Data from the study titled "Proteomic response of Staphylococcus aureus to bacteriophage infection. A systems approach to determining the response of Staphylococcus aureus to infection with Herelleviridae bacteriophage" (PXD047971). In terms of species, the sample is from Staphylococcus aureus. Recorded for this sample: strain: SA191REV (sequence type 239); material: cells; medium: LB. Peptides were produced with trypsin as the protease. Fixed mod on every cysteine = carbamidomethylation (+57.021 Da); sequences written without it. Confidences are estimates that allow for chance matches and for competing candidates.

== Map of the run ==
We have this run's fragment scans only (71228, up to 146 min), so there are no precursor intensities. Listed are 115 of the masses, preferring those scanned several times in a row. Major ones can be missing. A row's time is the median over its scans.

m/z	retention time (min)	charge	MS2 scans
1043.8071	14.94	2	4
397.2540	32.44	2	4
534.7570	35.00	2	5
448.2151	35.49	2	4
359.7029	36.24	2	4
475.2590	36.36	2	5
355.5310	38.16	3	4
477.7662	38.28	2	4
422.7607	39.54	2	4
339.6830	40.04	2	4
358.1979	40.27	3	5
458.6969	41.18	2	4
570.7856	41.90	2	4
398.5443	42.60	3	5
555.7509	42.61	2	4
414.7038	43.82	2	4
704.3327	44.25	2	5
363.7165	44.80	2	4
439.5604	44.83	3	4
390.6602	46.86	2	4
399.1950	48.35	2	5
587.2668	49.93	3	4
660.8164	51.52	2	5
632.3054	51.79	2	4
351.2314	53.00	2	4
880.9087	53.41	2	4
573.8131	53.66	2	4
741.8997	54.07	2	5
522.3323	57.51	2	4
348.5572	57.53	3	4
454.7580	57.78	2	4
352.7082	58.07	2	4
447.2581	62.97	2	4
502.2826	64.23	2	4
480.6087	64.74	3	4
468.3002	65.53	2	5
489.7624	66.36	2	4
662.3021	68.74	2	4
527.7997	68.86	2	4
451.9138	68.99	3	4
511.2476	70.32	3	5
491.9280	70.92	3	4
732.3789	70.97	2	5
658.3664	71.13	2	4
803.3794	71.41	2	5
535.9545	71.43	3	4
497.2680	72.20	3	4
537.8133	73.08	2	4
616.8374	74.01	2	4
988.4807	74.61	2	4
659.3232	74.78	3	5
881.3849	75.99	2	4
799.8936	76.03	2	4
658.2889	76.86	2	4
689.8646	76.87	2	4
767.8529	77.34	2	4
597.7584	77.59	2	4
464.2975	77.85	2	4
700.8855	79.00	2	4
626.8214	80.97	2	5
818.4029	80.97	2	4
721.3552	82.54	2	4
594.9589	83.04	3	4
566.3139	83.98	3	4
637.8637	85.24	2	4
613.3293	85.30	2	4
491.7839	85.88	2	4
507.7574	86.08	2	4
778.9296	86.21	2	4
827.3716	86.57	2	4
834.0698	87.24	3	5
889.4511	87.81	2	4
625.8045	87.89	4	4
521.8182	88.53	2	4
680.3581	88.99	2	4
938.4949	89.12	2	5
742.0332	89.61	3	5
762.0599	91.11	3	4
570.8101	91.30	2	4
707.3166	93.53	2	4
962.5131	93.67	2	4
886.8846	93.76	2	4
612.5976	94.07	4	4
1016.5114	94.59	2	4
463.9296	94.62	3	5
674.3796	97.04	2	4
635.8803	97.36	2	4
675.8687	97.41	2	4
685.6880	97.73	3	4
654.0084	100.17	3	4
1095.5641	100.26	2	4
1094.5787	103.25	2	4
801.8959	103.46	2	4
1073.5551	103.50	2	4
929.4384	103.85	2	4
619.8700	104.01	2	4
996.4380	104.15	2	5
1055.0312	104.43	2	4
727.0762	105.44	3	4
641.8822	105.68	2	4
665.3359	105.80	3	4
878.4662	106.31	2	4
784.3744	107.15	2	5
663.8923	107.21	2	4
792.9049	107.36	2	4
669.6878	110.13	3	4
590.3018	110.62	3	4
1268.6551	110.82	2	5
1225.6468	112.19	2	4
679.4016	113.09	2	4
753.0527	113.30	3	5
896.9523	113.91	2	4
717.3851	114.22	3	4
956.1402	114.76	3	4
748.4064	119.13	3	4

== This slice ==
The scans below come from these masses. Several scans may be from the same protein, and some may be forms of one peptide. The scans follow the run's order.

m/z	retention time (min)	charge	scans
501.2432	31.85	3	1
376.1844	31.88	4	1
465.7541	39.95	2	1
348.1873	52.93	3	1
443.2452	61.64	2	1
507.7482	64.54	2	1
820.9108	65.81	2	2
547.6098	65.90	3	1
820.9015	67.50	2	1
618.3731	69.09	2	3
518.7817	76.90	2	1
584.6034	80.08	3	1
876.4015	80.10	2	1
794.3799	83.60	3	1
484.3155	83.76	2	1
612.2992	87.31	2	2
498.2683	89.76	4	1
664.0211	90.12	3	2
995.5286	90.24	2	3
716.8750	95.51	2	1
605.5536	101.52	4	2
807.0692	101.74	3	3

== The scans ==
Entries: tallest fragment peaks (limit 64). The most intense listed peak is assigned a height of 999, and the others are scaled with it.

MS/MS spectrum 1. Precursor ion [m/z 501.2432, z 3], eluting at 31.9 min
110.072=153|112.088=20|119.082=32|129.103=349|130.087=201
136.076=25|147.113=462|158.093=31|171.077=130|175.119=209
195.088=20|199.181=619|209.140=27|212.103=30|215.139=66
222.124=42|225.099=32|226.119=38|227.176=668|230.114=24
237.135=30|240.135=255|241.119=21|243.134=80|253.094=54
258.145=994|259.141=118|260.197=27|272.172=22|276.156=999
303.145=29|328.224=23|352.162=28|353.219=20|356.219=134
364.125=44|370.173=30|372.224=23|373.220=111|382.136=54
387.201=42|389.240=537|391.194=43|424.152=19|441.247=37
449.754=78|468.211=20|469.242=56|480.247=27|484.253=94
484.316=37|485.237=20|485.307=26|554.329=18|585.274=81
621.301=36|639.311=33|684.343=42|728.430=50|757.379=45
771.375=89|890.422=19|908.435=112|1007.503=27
Peptide call: IEDHVHSVGHSER [probable, 90%]
Explained peaks:
110.072  H immonium
112.088  R-NH3 immonium
158.093  y1-NH3
175.119  y1
215.139  a2
243.134  b2
391.194  y3
585.274  y5
684.343  y6
771.375  y7
890.422  y8-H2O
908.435  y8
1007.503  y9

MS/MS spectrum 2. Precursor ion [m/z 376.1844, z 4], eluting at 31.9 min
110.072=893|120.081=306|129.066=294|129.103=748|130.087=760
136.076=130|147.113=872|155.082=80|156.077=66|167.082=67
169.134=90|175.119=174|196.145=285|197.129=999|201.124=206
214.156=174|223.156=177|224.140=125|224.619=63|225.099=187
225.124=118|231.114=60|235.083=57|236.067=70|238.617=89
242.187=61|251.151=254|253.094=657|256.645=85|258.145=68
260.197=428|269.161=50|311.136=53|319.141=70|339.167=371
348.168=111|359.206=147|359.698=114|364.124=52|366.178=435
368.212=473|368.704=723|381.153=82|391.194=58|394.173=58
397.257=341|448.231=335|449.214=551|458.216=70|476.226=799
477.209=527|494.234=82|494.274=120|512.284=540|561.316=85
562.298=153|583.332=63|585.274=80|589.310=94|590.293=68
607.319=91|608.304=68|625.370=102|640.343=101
The same neutral mass as scan 1, at another charge and at about the same time. Recurring here: that scan's y1, y3 and y5.
Peptide call: IEDHVHSVGHSER [probable, 90%]
Explained peaks:
110.072  H immonium
175.119  y1
225.124  b2-H2O
366.178  b6++
391.194  y3
477.209  b4-H2O
585.274  y5

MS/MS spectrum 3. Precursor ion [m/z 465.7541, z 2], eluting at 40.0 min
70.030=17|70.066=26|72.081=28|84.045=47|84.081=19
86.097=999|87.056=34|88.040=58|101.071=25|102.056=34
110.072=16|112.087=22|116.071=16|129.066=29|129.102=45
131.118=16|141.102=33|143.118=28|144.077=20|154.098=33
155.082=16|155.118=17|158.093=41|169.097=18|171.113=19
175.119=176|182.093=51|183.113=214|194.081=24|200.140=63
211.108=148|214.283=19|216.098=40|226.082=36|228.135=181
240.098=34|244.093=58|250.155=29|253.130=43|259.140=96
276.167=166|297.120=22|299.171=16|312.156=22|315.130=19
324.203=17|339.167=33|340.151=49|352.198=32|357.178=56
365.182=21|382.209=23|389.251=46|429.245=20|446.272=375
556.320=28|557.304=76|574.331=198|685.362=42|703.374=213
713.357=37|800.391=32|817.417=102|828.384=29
Peptide call: LNEQGITR [secure, 99%]
Explained peaks:
84.045  E-H2O immonium
86.097  L/I immonium
87.056  N immonium
101.071  Q immonium
102.056  E immonium
112.087  R-NH3 immonium
143.118  internal-GI-CO
158.093  y1-NH3
171.113  internal-GI
175.119  y1
200.140  a2
211.108  b2-NH3
216.098  internal-NE-CO
226.082  internal-NE-H2O
228.135  b2
244.093  internal-NE
259.140  y2-NH3
276.167  y2
297.120  internal-EQG-H2O
299.171  internal-QGI
315.130  internal-EQG
339.167  b3-H2O
340.151  b3-NH3
357.178  b3
389.251  y3
429.245  y4-NH3
446.272  y4
556.320  y5-H2O
557.304  y5-NH3
574.331  y5
685.362  y6-H2O
703.374  y6
800.391  y7-NH3
817.417  y7

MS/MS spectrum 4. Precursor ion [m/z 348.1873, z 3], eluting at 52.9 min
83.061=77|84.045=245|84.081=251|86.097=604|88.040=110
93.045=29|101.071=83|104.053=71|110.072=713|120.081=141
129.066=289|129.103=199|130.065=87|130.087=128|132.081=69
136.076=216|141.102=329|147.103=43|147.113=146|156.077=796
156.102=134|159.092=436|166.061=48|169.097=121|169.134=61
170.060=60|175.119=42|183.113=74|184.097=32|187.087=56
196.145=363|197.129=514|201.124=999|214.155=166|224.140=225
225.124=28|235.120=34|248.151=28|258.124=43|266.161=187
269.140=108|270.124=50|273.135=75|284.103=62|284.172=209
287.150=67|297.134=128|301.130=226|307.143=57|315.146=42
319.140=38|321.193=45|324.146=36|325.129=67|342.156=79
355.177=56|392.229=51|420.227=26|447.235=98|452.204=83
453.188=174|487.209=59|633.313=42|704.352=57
Peptide call: QIPAWYHK [probable, 95%]
Explained peaks:
84.045  Q-NH3 immonium
84.081  K-NH3 immonium
86.097  L/I immonium
101.071  a1
110.072  H immonium
129.103  y1-H2O
130.087  y1-NH3
136.076  Y immonium
147.113  y1
159.092  W immonium
214.155  a2
224.140  b2-H2O
225.124  b2-NH3
266.161  y2-H2O
284.172  y2
321.193  b3-H2O
355.177  internal-PAW
392.229  b4-H2O
447.235  y3
487.209  internal-WYH
633.313  y4
704.352  y5

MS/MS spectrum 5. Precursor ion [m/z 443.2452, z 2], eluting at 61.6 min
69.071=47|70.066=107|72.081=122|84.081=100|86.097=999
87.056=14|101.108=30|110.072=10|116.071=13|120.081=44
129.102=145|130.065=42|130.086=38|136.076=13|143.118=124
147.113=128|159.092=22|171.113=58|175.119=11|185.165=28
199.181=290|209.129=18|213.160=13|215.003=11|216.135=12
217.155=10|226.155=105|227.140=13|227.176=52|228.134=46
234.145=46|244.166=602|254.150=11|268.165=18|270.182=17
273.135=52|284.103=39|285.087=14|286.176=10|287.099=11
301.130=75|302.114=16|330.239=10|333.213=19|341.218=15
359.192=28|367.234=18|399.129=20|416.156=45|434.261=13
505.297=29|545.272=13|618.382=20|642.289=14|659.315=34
Peptide call: IINWDPK [secure, 99%]
Explained peaks:
70.066  P immonium
84.081  K-NH3 immonium
86.097  L/I immonium
87.056  N immonium
101.108  K immonium
129.102  y1-H2O
130.086  y1-NH3
147.113  y1
159.092  W immonium
199.181  a2
226.155  y2-H2O
227.140  y2-NH3
227.176  b2
228.134  internal-IN
244.166  y2
273.135  internal-NW-CO
301.130  internal-NW
302.114  internal-WD
341.218  b3
359.192  y3
416.156  internal-NWD
545.272  y4
642.289  y5-NH3
659.315  y5

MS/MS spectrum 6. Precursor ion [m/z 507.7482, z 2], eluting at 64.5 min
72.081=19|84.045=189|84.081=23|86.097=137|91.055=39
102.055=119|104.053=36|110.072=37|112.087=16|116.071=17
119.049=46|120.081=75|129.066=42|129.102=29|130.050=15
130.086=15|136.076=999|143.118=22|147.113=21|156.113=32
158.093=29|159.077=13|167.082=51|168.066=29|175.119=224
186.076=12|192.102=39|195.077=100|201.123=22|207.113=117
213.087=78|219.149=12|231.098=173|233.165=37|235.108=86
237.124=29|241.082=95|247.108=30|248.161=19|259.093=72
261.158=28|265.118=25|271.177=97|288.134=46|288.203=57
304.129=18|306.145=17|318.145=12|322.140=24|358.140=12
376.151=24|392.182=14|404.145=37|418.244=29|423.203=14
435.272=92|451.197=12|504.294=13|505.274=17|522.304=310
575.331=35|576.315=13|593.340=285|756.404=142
Peptide call: EEYASFIR [secure, 99%]
Explained peaks:
84.045  E-H2O immonium
86.097  L/I immonium
102.055  a1
112.087  R-NH3 immonium
120.081  F immonium
136.076  Y immonium
158.093  y1-NH3
159.077  internal-AS
175.119  y1
207.113  internal-YA-CO
231.098  a2
233.165  internal-FI-CO
235.108  internal-YA
241.082  b2-H2O
259.093  b2
261.158  internal-FI
271.177  y2-NH3
288.134  internal-ASF-H2O
288.203  y2
304.129  internal-YAS-H2O
306.145  internal-ASF
322.140  internal-YAS
404.145  b3-H2O
418.244  y3-NH3
435.272  y3
504.294  y4-H2O
505.274  y4-NH3
522.304  y4
575.331  y5-H2O
576.315  y5-NH3
593.340  y5
756.404  y6

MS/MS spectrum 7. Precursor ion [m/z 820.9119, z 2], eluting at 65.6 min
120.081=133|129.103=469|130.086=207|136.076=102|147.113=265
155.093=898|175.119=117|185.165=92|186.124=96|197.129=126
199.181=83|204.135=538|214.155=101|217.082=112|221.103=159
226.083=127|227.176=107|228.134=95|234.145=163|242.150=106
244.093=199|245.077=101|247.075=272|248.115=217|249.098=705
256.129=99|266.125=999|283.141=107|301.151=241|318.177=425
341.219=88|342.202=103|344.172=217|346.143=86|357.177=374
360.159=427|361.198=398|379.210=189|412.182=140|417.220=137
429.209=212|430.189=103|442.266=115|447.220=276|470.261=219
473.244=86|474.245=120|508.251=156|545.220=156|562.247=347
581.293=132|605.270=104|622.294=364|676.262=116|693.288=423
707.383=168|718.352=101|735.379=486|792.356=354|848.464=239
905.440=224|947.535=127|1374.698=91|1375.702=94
Peptide call: HQLENIIVMDENGK as its M+1 isotope [secure, 99%]
Explained peaks:
129.103  y1-H2O
130.086  y1-NH3
147.113  y1
186.124  y2-H2O
199.181  internal-II-CO
204.135  y2
214.155  internal-QL-CO
217.082  internal-DE-CO
226.083  internal-EN-H2O
227.176  internal-II
228.134  internal-NI
242.150  internal-QL
244.093  internal-EN
245.077  internal-DE
247.075  internal-MD
248.115  b2-H2O
249.098  b2-NH3
266.125  b2
301.151  y3-NH3
318.177  y3
341.219  internal-NII
346.143  internal-VMD
357.177  internal-LEN
361.198  b3-H2O
379.210  b3
429.209  y4-H2O
430.189  y4-NH3
447.220  y4
470.261  internal-LENI
508.251  b4
545.220  y5-NH3
562.247  y5
605.270  b5-NH3
622.294  b5
676.262  y6-NH3
693.288  y6
707.383  a6
718.352  b6-NH3
735.379  b6
792.356  y7
848.464  b7
905.440  y8
947.535  b8
1374.698  y12
1375.702  y12 M+1

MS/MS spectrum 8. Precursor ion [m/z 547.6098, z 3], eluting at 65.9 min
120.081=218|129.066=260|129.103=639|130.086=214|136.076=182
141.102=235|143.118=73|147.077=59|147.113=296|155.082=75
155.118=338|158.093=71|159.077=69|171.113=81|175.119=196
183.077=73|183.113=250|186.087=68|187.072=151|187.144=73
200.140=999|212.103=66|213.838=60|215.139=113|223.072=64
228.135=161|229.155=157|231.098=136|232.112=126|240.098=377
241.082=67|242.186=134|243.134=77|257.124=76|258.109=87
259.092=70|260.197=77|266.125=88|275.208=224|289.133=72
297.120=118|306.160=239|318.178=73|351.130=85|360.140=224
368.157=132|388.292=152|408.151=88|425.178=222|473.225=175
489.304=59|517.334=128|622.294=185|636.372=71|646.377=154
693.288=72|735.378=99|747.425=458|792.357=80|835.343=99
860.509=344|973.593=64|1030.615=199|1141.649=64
Peptide call: HQLENIIVMDENGK as its M+1 isotope [probable, 90%]
Explained peaks:
129.103  y1-H2O
130.086  y1-NH3
147.113  y1
266.125  b2
318.178  y3
622.294  b5
693.288  y6
735.378  b6
792.357  y7

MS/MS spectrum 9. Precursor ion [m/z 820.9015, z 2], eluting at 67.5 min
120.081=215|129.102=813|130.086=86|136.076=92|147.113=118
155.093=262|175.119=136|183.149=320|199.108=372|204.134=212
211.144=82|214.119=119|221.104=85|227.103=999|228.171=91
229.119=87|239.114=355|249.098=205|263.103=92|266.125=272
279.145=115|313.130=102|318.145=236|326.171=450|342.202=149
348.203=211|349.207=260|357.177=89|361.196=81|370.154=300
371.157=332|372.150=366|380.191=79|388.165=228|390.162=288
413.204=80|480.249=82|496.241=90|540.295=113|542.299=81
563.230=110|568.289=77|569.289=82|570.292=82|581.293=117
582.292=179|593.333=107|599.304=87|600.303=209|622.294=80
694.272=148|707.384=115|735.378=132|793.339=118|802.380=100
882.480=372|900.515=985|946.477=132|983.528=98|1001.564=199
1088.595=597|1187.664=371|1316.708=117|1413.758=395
Peptide call: HQLENIIVMDEN[Deamidated]GK [favoured, 80%]; other [outside chance, 20%]
Explained peaks:
129.102  y1-H2O
130.086  y1-NH3
147.113  y1
204.134  y2
249.098  b2-NH3
266.125  b2
361.196  b3-H2O
388.165  y7-H2O++
563.230  y5
622.294  b5
694.272  y6
707.384  a6
735.378  b6
793.339  y7

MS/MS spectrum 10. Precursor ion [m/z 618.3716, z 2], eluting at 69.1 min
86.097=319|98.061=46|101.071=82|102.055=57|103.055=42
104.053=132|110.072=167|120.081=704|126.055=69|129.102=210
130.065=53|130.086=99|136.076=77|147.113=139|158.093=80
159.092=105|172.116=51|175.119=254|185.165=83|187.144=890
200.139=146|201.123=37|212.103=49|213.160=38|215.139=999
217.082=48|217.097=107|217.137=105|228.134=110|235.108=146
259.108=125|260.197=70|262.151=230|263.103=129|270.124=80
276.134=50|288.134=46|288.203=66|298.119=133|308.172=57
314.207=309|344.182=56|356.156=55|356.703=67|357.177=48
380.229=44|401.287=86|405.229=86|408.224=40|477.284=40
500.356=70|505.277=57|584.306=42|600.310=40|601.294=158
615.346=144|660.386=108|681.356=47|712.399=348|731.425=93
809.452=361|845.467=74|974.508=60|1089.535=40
Peptide call: TIVIPPPNVTGK [secure, 99%]
Explained peaks:
86.097  L/I immonium
129.102  y1-H2O
130.086  y1-NH3
147.113  y1
185.165  internal-IV-CO
187.144  a2
201.123  internal-VT
212.103  internal-PN
213.160  internal-IV
215.139  b2
314.207  b3
356.703  y7++
405.229  y8++
408.224  internal-PPNV
505.277  internal-PPPNV
615.346  y6
712.399  y7
809.452  y8

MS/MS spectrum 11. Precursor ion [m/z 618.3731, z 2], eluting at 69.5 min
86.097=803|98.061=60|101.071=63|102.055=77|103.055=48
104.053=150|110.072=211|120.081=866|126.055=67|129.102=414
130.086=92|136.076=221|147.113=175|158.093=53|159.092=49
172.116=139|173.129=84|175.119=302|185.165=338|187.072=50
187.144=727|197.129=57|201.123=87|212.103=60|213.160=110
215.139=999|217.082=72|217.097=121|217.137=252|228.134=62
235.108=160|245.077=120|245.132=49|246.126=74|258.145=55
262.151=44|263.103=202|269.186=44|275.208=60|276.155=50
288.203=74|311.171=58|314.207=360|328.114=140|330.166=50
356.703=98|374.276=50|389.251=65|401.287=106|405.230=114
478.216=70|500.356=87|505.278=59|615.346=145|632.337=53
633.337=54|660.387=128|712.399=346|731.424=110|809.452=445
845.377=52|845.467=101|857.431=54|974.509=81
The same precursor as scan 10 and at about the same time. Shared peaks include scan 10's b2, b3, y1, y6, y7, y7++, y8 and y8++.
Peptide call: TIVIPPPNVTGK [secure, 99%]
Explained peaks:
86.097  L/I immonium
129.102  y1-H2O
130.086  y1-NH3
147.113  y1
173.129  internal-VT-CO
185.165  internal-IV-CO
187.144  a2
197.129  b2-H2O
201.123  internal-VT
212.103  internal-PN
213.160  internal-IV
215.139  b2
258.145  internal-VTG
311.171  internal-PNV
314.207  b3
356.703  y7++
405.230  y8++
505.278  internal-PPPNV
615.346  y6
712.399  y7
809.452  y8

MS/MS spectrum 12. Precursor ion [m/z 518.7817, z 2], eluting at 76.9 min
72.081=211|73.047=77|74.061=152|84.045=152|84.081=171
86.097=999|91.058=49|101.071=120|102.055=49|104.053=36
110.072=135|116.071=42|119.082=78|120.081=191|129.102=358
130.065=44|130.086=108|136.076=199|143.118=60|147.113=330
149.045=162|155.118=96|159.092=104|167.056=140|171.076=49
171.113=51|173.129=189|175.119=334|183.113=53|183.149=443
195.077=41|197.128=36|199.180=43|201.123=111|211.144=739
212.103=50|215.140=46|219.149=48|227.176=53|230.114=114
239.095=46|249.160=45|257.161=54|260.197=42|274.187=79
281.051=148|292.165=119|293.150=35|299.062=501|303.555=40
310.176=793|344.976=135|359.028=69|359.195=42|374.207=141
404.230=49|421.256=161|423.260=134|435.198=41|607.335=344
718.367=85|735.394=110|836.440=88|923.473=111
Peptide call: LSTQWFVR [secure, 99%]
Explained peaks:
72.081  V immonium
74.061  T immonium
84.045  Q-NH3 immonium
86.097  L/I immonium
101.071  Q immonium
120.081  F immonium
159.092  W immonium
173.129  a2
175.119  y1
183.113  b2-H2O
201.123  b2
257.161  y2-NH3
274.187  y2
404.230  y3-NH3
421.256  y3
607.335  y4
718.367  y5-NH3
735.394  y5
836.440  y6
923.473  y7

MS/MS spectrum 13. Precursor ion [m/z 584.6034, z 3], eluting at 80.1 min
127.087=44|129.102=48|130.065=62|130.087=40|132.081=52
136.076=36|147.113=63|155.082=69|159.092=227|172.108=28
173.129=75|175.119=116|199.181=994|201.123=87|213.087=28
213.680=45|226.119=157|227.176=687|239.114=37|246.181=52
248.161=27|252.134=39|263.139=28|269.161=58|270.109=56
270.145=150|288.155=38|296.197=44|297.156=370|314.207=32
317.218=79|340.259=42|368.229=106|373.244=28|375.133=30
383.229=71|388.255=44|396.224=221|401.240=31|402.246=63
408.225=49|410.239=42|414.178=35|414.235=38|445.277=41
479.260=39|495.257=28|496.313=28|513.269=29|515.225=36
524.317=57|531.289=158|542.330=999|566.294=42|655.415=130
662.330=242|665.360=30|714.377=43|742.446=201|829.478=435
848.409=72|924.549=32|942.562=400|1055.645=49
Peptide call: FEHTFNQWMENIR [probable, 90%]
Explained peaks:
159.092  W immonium
175.119  y1
402.246  y3
414.178  b3
515.225  b4
531.289  y4
662.330  y5
848.409  y6
Probably co-isolated: ILLSSLPGAAVK (2+), giving y1 147.113, b2 227.176, y2 246.181, y3 317.218, b3 340.259, y4 388.255, y5 445.277, y6 542.330, y7 655.415, y8 742.446, y9 829.478, y10 942.562, y11 1055.645

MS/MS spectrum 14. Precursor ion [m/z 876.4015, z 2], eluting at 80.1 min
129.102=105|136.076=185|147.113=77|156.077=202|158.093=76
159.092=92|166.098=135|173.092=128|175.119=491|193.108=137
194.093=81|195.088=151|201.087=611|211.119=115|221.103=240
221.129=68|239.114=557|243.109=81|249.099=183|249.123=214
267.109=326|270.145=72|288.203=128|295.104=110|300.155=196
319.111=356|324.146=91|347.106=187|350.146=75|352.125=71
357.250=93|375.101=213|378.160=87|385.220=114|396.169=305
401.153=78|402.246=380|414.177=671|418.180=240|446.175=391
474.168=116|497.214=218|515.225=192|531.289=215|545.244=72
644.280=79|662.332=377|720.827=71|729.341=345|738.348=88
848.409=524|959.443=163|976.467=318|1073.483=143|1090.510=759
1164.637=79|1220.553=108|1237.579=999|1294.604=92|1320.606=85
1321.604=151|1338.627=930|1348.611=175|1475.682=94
Same neutral mass as scan 13, at another charge and at about the same time. Recurring here: that scan's b3, b4, y1, y3, y4, y5 and y6.
Peptide call: FEHTFNQWMENIR [secure, 99%]
Explained peaks:
158.093  y1-NH3
159.092  W immonium
175.119  y1
211.119  internal-HT-CO
221.103  internal-HT-H2O
239.114  internal-HT
243.109  internal-NQ
249.099  internal-EH-H2O
249.123  a2
267.109  internal-EH
288.203  y2
385.220  y3-NH3
396.169  b3-H2O
402.246  y3
414.177  b3
497.214  b4-H2O
515.225  b4
531.289  y4
644.280  b5-H2O
662.332  y5
729.341  y11-H2O++
738.348  y11++
848.409  y6
959.443  y7-NH3
976.467  y7
1073.483  y8-NH3
1090.510  y8
1220.553  y9-NH3
1237.579  y9
1320.606  y10-H2O
1321.604  y10-NH3
1338.627  y10
1475.682  y11

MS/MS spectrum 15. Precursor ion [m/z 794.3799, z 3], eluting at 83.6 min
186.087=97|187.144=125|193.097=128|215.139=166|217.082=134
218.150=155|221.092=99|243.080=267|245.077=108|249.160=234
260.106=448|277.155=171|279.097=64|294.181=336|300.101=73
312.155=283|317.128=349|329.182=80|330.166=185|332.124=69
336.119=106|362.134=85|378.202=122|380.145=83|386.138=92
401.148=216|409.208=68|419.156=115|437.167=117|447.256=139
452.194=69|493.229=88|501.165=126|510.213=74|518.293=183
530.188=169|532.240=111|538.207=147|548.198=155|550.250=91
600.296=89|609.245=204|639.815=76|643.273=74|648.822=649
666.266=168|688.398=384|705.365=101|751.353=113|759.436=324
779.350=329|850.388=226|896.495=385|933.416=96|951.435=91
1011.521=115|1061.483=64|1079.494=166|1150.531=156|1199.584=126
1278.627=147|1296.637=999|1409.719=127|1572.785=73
Peptide call: MQGYDTLYLPGMDHAGIATQAK [secure, 99%]
Explained peaks:
186.087  internal-QG
187.144  internal-TL-CO
193.097  internal-GY-CO
215.139  internal-TL
217.082  internal-DT
218.150  y2
221.092  internal-GY
243.080  b2-NH3
249.160  internal-LY-CO
260.106  b2
277.155  internal-LY
279.097  internal-YD
300.101  b3-NH3
312.155  internal-DTL-H2O
317.128  b3
329.182  y3-NH3
330.166  internal-DTL
336.119  internal-GYD
362.134  internal-YDT-H2O
378.202  internal-TLY
380.145  internal-YDT
401.148  internal-PGMD
437.167  internal-GYDT
447.256  y4
493.229  internal-YDTL
518.293  y5
538.207  internal-PGMDH
600.296  y12++
609.245  internal-PGMDHA
639.815  y13-H2O++
648.822  y13++
688.398  y7
705.365  y14++
759.436  y8
896.495  y9
1011.521  y10
1199.584  y12
1278.627  y13-H2O
1296.637  y13
1409.719  y14
1572.785  y15

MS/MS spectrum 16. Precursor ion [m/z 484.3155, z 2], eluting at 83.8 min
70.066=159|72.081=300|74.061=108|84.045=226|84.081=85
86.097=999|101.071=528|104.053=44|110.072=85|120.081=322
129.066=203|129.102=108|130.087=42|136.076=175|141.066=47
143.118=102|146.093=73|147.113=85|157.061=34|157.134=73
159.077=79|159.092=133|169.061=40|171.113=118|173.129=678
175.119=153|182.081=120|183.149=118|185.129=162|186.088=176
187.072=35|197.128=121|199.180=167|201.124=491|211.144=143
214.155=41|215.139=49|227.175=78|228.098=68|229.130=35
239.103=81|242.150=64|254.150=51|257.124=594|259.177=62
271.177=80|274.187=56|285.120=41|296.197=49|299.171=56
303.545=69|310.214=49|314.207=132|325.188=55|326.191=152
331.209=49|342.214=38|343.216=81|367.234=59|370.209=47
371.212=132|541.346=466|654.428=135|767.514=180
Peptide call: TVILPIVGR [probable, 90%]
Explained peaks:
70.066  P immonium
72.081  V immonium
74.061  a1
86.097  L/I immonium
173.129  a2
175.119  y1
183.149  internal-LP-CO
199.180  internal-IL-CO
201.124  b2
211.144  internal-LP
227.175  internal-IL
271.177  y5++
296.197  b3-H2O
310.214  internal-PIV
314.207  b3
331.209  y3
367.234  internal-PIVG
541.346  y5
654.428  y6
767.514  y7

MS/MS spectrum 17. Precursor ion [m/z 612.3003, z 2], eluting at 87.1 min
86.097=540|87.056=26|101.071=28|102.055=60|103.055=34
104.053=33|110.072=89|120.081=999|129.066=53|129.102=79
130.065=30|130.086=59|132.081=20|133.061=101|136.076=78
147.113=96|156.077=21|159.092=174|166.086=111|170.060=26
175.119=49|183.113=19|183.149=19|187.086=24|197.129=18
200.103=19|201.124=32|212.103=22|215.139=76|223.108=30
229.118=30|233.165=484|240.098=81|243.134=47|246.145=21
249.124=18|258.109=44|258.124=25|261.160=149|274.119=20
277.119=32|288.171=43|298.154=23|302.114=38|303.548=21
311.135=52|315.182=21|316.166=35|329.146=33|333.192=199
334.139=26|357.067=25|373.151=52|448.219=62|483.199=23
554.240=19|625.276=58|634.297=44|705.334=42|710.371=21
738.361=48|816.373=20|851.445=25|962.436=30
Peptide call: FLEQAWDWK as its M+1 isotope [secure, 99%]
Explained peaks:
86.097  L/I immonium
101.071  Q immonium
102.055  E immonium
120.081  F immonium
129.102  y1-H2O
130.086  y1-NH3
147.113  y1
159.092  W immonium
200.103  internal-QA
215.139  internal-LE-CO
233.165  a2
240.098  internal-EQ-H2O
243.134  internal-LE
258.109  internal-EQ
258.124  internal-AW
261.160  b2
274.119  internal-WD-CO
302.114  internal-WD
311.135  internal-EQA-H2O
315.182  y2-H2O
316.166  y2-NH3
329.146  internal-EQA
333.192  y2
373.151  internal-AWD
448.219  y3
634.297  y4
705.334  y5
816.373  y6-NH3
962.436  y7

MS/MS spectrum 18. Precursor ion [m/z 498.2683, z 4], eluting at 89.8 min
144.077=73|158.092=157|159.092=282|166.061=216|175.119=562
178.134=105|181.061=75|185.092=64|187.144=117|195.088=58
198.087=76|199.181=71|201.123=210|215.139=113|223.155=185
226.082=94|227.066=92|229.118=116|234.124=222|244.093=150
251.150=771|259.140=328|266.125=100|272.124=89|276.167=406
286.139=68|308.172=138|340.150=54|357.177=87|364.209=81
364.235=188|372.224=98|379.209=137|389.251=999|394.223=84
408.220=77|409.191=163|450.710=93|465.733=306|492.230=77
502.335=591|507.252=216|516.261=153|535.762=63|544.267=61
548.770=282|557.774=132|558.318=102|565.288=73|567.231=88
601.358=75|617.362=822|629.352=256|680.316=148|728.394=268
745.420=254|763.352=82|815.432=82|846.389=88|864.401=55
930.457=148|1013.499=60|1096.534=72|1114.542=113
Peptide call: LHLGHAWDTTLQDIITR [secure, 99%]
Explained peaks:
158.092  y1-NH3
159.092  W immonium
175.119  y1
187.144  internal-TL-CO
195.088  internal-GH
201.123  internal-DI-CO
215.139  internal-TL
223.155  a2
229.118  internal-DI
244.093  internal-QD
251.150  b2
259.140  y2-NH3
266.125  internal-GHA
276.167  y2
308.172  internal-HLG
357.177  internal-LQD
364.209  y6-H2O++
364.235  b3
372.224  y3-NH3
379.209  internal-LGHA
389.251  y3
408.220  b7++
465.733  b8++
502.335  y4
507.252  b9-H2O++
516.261  b9++
557.774  b10-H2O++
558.318  b5
601.358  a6
617.362  y5
629.352  b6
728.394  y6-NH3
745.420  y6
815.432  b7
930.457  b8
1013.499  b9-H2O
1114.542  b10-H2O

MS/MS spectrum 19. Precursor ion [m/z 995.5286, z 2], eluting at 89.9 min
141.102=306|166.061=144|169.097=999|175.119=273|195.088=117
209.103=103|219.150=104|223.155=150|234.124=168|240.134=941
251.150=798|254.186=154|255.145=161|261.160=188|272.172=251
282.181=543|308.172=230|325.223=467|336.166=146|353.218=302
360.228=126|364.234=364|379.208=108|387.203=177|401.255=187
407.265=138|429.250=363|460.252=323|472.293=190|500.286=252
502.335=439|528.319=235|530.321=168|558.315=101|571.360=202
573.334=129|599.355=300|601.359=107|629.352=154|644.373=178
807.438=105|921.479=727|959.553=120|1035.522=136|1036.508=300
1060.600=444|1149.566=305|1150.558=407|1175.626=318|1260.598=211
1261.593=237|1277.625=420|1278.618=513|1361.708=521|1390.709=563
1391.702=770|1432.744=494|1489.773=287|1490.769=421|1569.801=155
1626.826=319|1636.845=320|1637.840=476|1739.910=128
The same neutral mass as scan 18, at another charge and at about the same time. Shared peaks include scan 18's b2, b3, b5, b6, y1 and y4.
Peptide call: LHLGHAWDTTLQDIITR [secure, 99%]
Explained peaks:
175.119  y1
223.155  a2
251.150  b2
308.172  internal-HLG
364.234  b3
379.208  internal-LGHA
502.335  y4
530.321  a5
558.315  b5
599.355  y5-H2O
601.359  a6
629.352  b6
959.553  y8
1060.600  y9
1175.626  y10
1361.708  y11
1432.744  y12
1569.801  y13
1626.826  y14
1739.910  y15
Probably co-isolated: APAIFVIQNNNYAISTPR (2+), giving b2 169.097, b3 240.134, y2 272.172, b4 353.218, y4 460.252, b5 500.286, y5 573.334, y6 644.373, y7 807.438, y8 921.479, y9 1035.522, y10 1149.566, y11 1277.625, y12 1390.709, y13 1489.773, y14 1636.845

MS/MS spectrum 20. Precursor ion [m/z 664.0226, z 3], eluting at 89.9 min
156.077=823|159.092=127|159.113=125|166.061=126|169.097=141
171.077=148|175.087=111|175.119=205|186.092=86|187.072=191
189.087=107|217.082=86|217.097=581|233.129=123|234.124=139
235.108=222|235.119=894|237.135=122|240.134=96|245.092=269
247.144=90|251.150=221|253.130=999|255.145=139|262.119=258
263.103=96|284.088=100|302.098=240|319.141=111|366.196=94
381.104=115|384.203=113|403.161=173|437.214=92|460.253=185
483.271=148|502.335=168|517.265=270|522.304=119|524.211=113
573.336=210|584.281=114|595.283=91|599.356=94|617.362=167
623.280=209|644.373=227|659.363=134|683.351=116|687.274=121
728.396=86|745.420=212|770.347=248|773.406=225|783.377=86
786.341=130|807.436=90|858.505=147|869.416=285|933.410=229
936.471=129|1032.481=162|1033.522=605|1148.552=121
Same neutral mass as scan 18, in a different charge state and at about the same time. Recurring here: scan 18's b2, y1, y4, y5 and y6.
Peptide call: LHLGHAWDTTLQDIITR [probable, 90%]
Explained peaks:
159.092  W immonium
175.119  y1
251.150  b2
502.335  y4
599.356  y5-H2O
617.362  y5
728.396  y6-NH3
745.420  y6
858.505  y7
Probably co-isolated: APAIFVIQNNNYAISTPR (3+), giving b2 169.097, b3 240.134, y4 460.253, y5 573.336, y6 644.373, y7 807.436

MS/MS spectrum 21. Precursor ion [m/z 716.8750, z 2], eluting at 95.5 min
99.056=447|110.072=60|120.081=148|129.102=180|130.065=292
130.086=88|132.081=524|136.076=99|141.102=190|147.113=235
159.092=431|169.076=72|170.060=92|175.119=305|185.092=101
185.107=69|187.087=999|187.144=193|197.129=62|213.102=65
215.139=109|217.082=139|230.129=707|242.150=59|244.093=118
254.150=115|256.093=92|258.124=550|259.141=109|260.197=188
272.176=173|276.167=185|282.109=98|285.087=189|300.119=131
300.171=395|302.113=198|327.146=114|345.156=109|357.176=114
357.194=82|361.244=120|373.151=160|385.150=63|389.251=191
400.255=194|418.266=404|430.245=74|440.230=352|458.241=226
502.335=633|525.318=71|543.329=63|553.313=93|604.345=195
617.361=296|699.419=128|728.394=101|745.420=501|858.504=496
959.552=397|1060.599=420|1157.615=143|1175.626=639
Against scan 19, this peptide measures about 557.31 Da lighter. Recurring here: that scan's y1, y4, y8, y9 and y10.
Peptide call: AWDTTLQDIITR [secure, 99%]
Explained peaks:
159.092  W immonium
175.119  y1
187.144  internal-TL-CO
197.129  internal-TL-H2O
215.139  internal-TL
217.082  internal-DT
230.129  a2
242.150  internal-LQ
244.093  internal-QD
258.124  b2
259.141  y2-NH3
276.167  y2
302.113  internal-WD
345.156  a3
357.176  internal-LQD
373.151  b3
389.251  y3
502.335  y4
617.361  y5
728.394  y6-NH3
745.420  y6
858.504  y7
959.552  y8
1060.599  y9
1157.615  y10-H2O
1175.626  y10

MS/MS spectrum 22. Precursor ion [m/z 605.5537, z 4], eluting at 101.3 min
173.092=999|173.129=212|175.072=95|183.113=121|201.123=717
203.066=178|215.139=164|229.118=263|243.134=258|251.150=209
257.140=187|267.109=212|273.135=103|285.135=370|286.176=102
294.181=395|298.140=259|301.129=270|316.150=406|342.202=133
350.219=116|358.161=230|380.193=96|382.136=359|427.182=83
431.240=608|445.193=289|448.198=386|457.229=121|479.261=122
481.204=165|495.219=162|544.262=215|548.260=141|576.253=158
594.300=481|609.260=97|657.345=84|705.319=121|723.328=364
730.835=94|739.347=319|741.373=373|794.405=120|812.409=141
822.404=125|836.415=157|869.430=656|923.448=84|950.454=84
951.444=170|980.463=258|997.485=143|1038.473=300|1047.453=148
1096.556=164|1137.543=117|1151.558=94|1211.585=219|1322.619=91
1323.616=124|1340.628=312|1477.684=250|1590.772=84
Peptide call: TALSDIEVIHEDVQGAFYHFK [secure, 99%]
Explained peaks:
173.092  b2
173.129  internal-LS-CO
175.072  internal-SD-CO
183.113  internal-LS-H2O
201.123  internal-LS
203.066  internal-SD
215.139  internal-IE-CO
229.118  internal-DI
243.134  internal-IE
251.150  internal-IH
257.140  internal-HF-CO
267.109  internal-HE
273.135  internal-YH-CO
285.135  internal-HF
286.176  b3
294.181  y2
298.140  internal-LSD-H2O
301.129  internal-YH
316.150  internal-LSD
342.202  internal-IEV
350.219  internal-VIH
358.161  internal-DIE
380.193  internal-IHE
382.136  internal-HED
431.240  y3
445.193  internal-SDIE
448.198  internal-FYH
457.229  internal-DIEV
479.261  internal-EVIH
481.204  internal-HEDV
495.219  internal-IHED
594.300  y4
730.835  y12-NH3++
739.347  y12++
741.373  y5
812.409  y6
836.415  y14-H2O++
869.430  y7
980.463  y8-NH3
997.485  y8
1096.556  y9
1211.585  y10
1322.619  y11-H2O
1323.616  y11-H2O M+1
1340.628  y11
1477.684  y12
1590.772  y13

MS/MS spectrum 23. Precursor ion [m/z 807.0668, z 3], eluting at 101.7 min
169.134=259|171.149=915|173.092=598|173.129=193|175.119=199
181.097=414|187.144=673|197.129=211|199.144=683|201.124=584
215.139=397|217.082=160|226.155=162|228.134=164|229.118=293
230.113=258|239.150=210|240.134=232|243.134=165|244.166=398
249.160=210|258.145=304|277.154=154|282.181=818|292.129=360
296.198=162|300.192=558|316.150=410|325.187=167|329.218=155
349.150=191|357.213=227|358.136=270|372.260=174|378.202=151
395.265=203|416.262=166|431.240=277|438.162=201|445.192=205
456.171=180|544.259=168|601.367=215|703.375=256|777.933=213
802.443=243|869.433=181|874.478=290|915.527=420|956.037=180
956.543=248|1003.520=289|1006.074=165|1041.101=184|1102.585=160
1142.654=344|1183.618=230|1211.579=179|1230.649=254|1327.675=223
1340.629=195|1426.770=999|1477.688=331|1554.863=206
Same neutral mass as scan 22, at another charge and at about the same time. Recurring here: that scan's b2, y3, y7, y10, y11 and y12.
Peptide call: TALSDIEVIHEDVQGAFYHFK [probable, 90%]
Explained peaks:
173.092  b2
277.154  y2-NH3
431.240  y3
869.433  y7
1211.579  y10
1340.629  y11
1477.688  y12
Probably co-isolated: NDQINILVATDVAAR (2+), giving y1 175.119, b3 358.136, y4 416.262, y7 703.375, y8 802.443, y9 915.527, y11 1142.654

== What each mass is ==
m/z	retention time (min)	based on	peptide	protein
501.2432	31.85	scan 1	IEDHVHSVGHSER	valS
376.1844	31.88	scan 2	IEDHVHSVGHSER	valS
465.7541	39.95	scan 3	LNEQGITR	valS
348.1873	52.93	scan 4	QIPAWYHK	valS
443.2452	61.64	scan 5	IINWDPK	valS
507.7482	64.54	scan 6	EEYASFIR	valS
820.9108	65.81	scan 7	HQLENIIVMDENGK as its M+1 isotope	valS
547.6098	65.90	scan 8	HQLENIIVMDENGK as its M+1 isotope	valS
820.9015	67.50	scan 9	HQLENIIVMDEN[Deamidated]GK (uncertain)	valS, if the peptide is right
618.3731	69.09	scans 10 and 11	TIVIPPPNVTGK	valS
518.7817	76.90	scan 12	LSTQWFVR	valS
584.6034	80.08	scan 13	FEHTFNQWMENIR	valS
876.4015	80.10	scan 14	FEHTFNQWMENIR	valS
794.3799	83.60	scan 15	MQGYDTLYLPGMDHAGIATQAK	valS
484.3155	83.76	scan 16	TVILPIVGR	valS
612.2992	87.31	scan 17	FLEQAWDWK as its M+1 isotope	valS
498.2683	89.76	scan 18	LHLGHAWDTTLQDIITR	valS
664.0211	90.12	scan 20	LHLGHAWDTTLQDIITR	valS
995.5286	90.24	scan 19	LHLGHAWDTTLQDIITR	valS
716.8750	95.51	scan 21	AWDTTLQDIITR	valS
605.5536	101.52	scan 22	TALSDIEVIHEDVQGAFYHFK	valS
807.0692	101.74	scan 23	TALSDIEVIHEDVQGAFYHFK	valS

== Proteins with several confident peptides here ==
- Scans 1, 2, 3, 4, 5, 6, 7, 8, 10, 11, 12, 13, 14, 15, 16, 17, 18, 19, 20, 21, 22 and 23: 15 peptides of Valine--tRNA ligase (valS, Q99TJ8). These scans cover residues 38-66, 70-91, 96-103, 111-127, 173-179, 182-202, 244-252, 288-301, 334-346, 355-362, 387-399 and 412-419 of its 876 residues. Scan 9 may belong here too.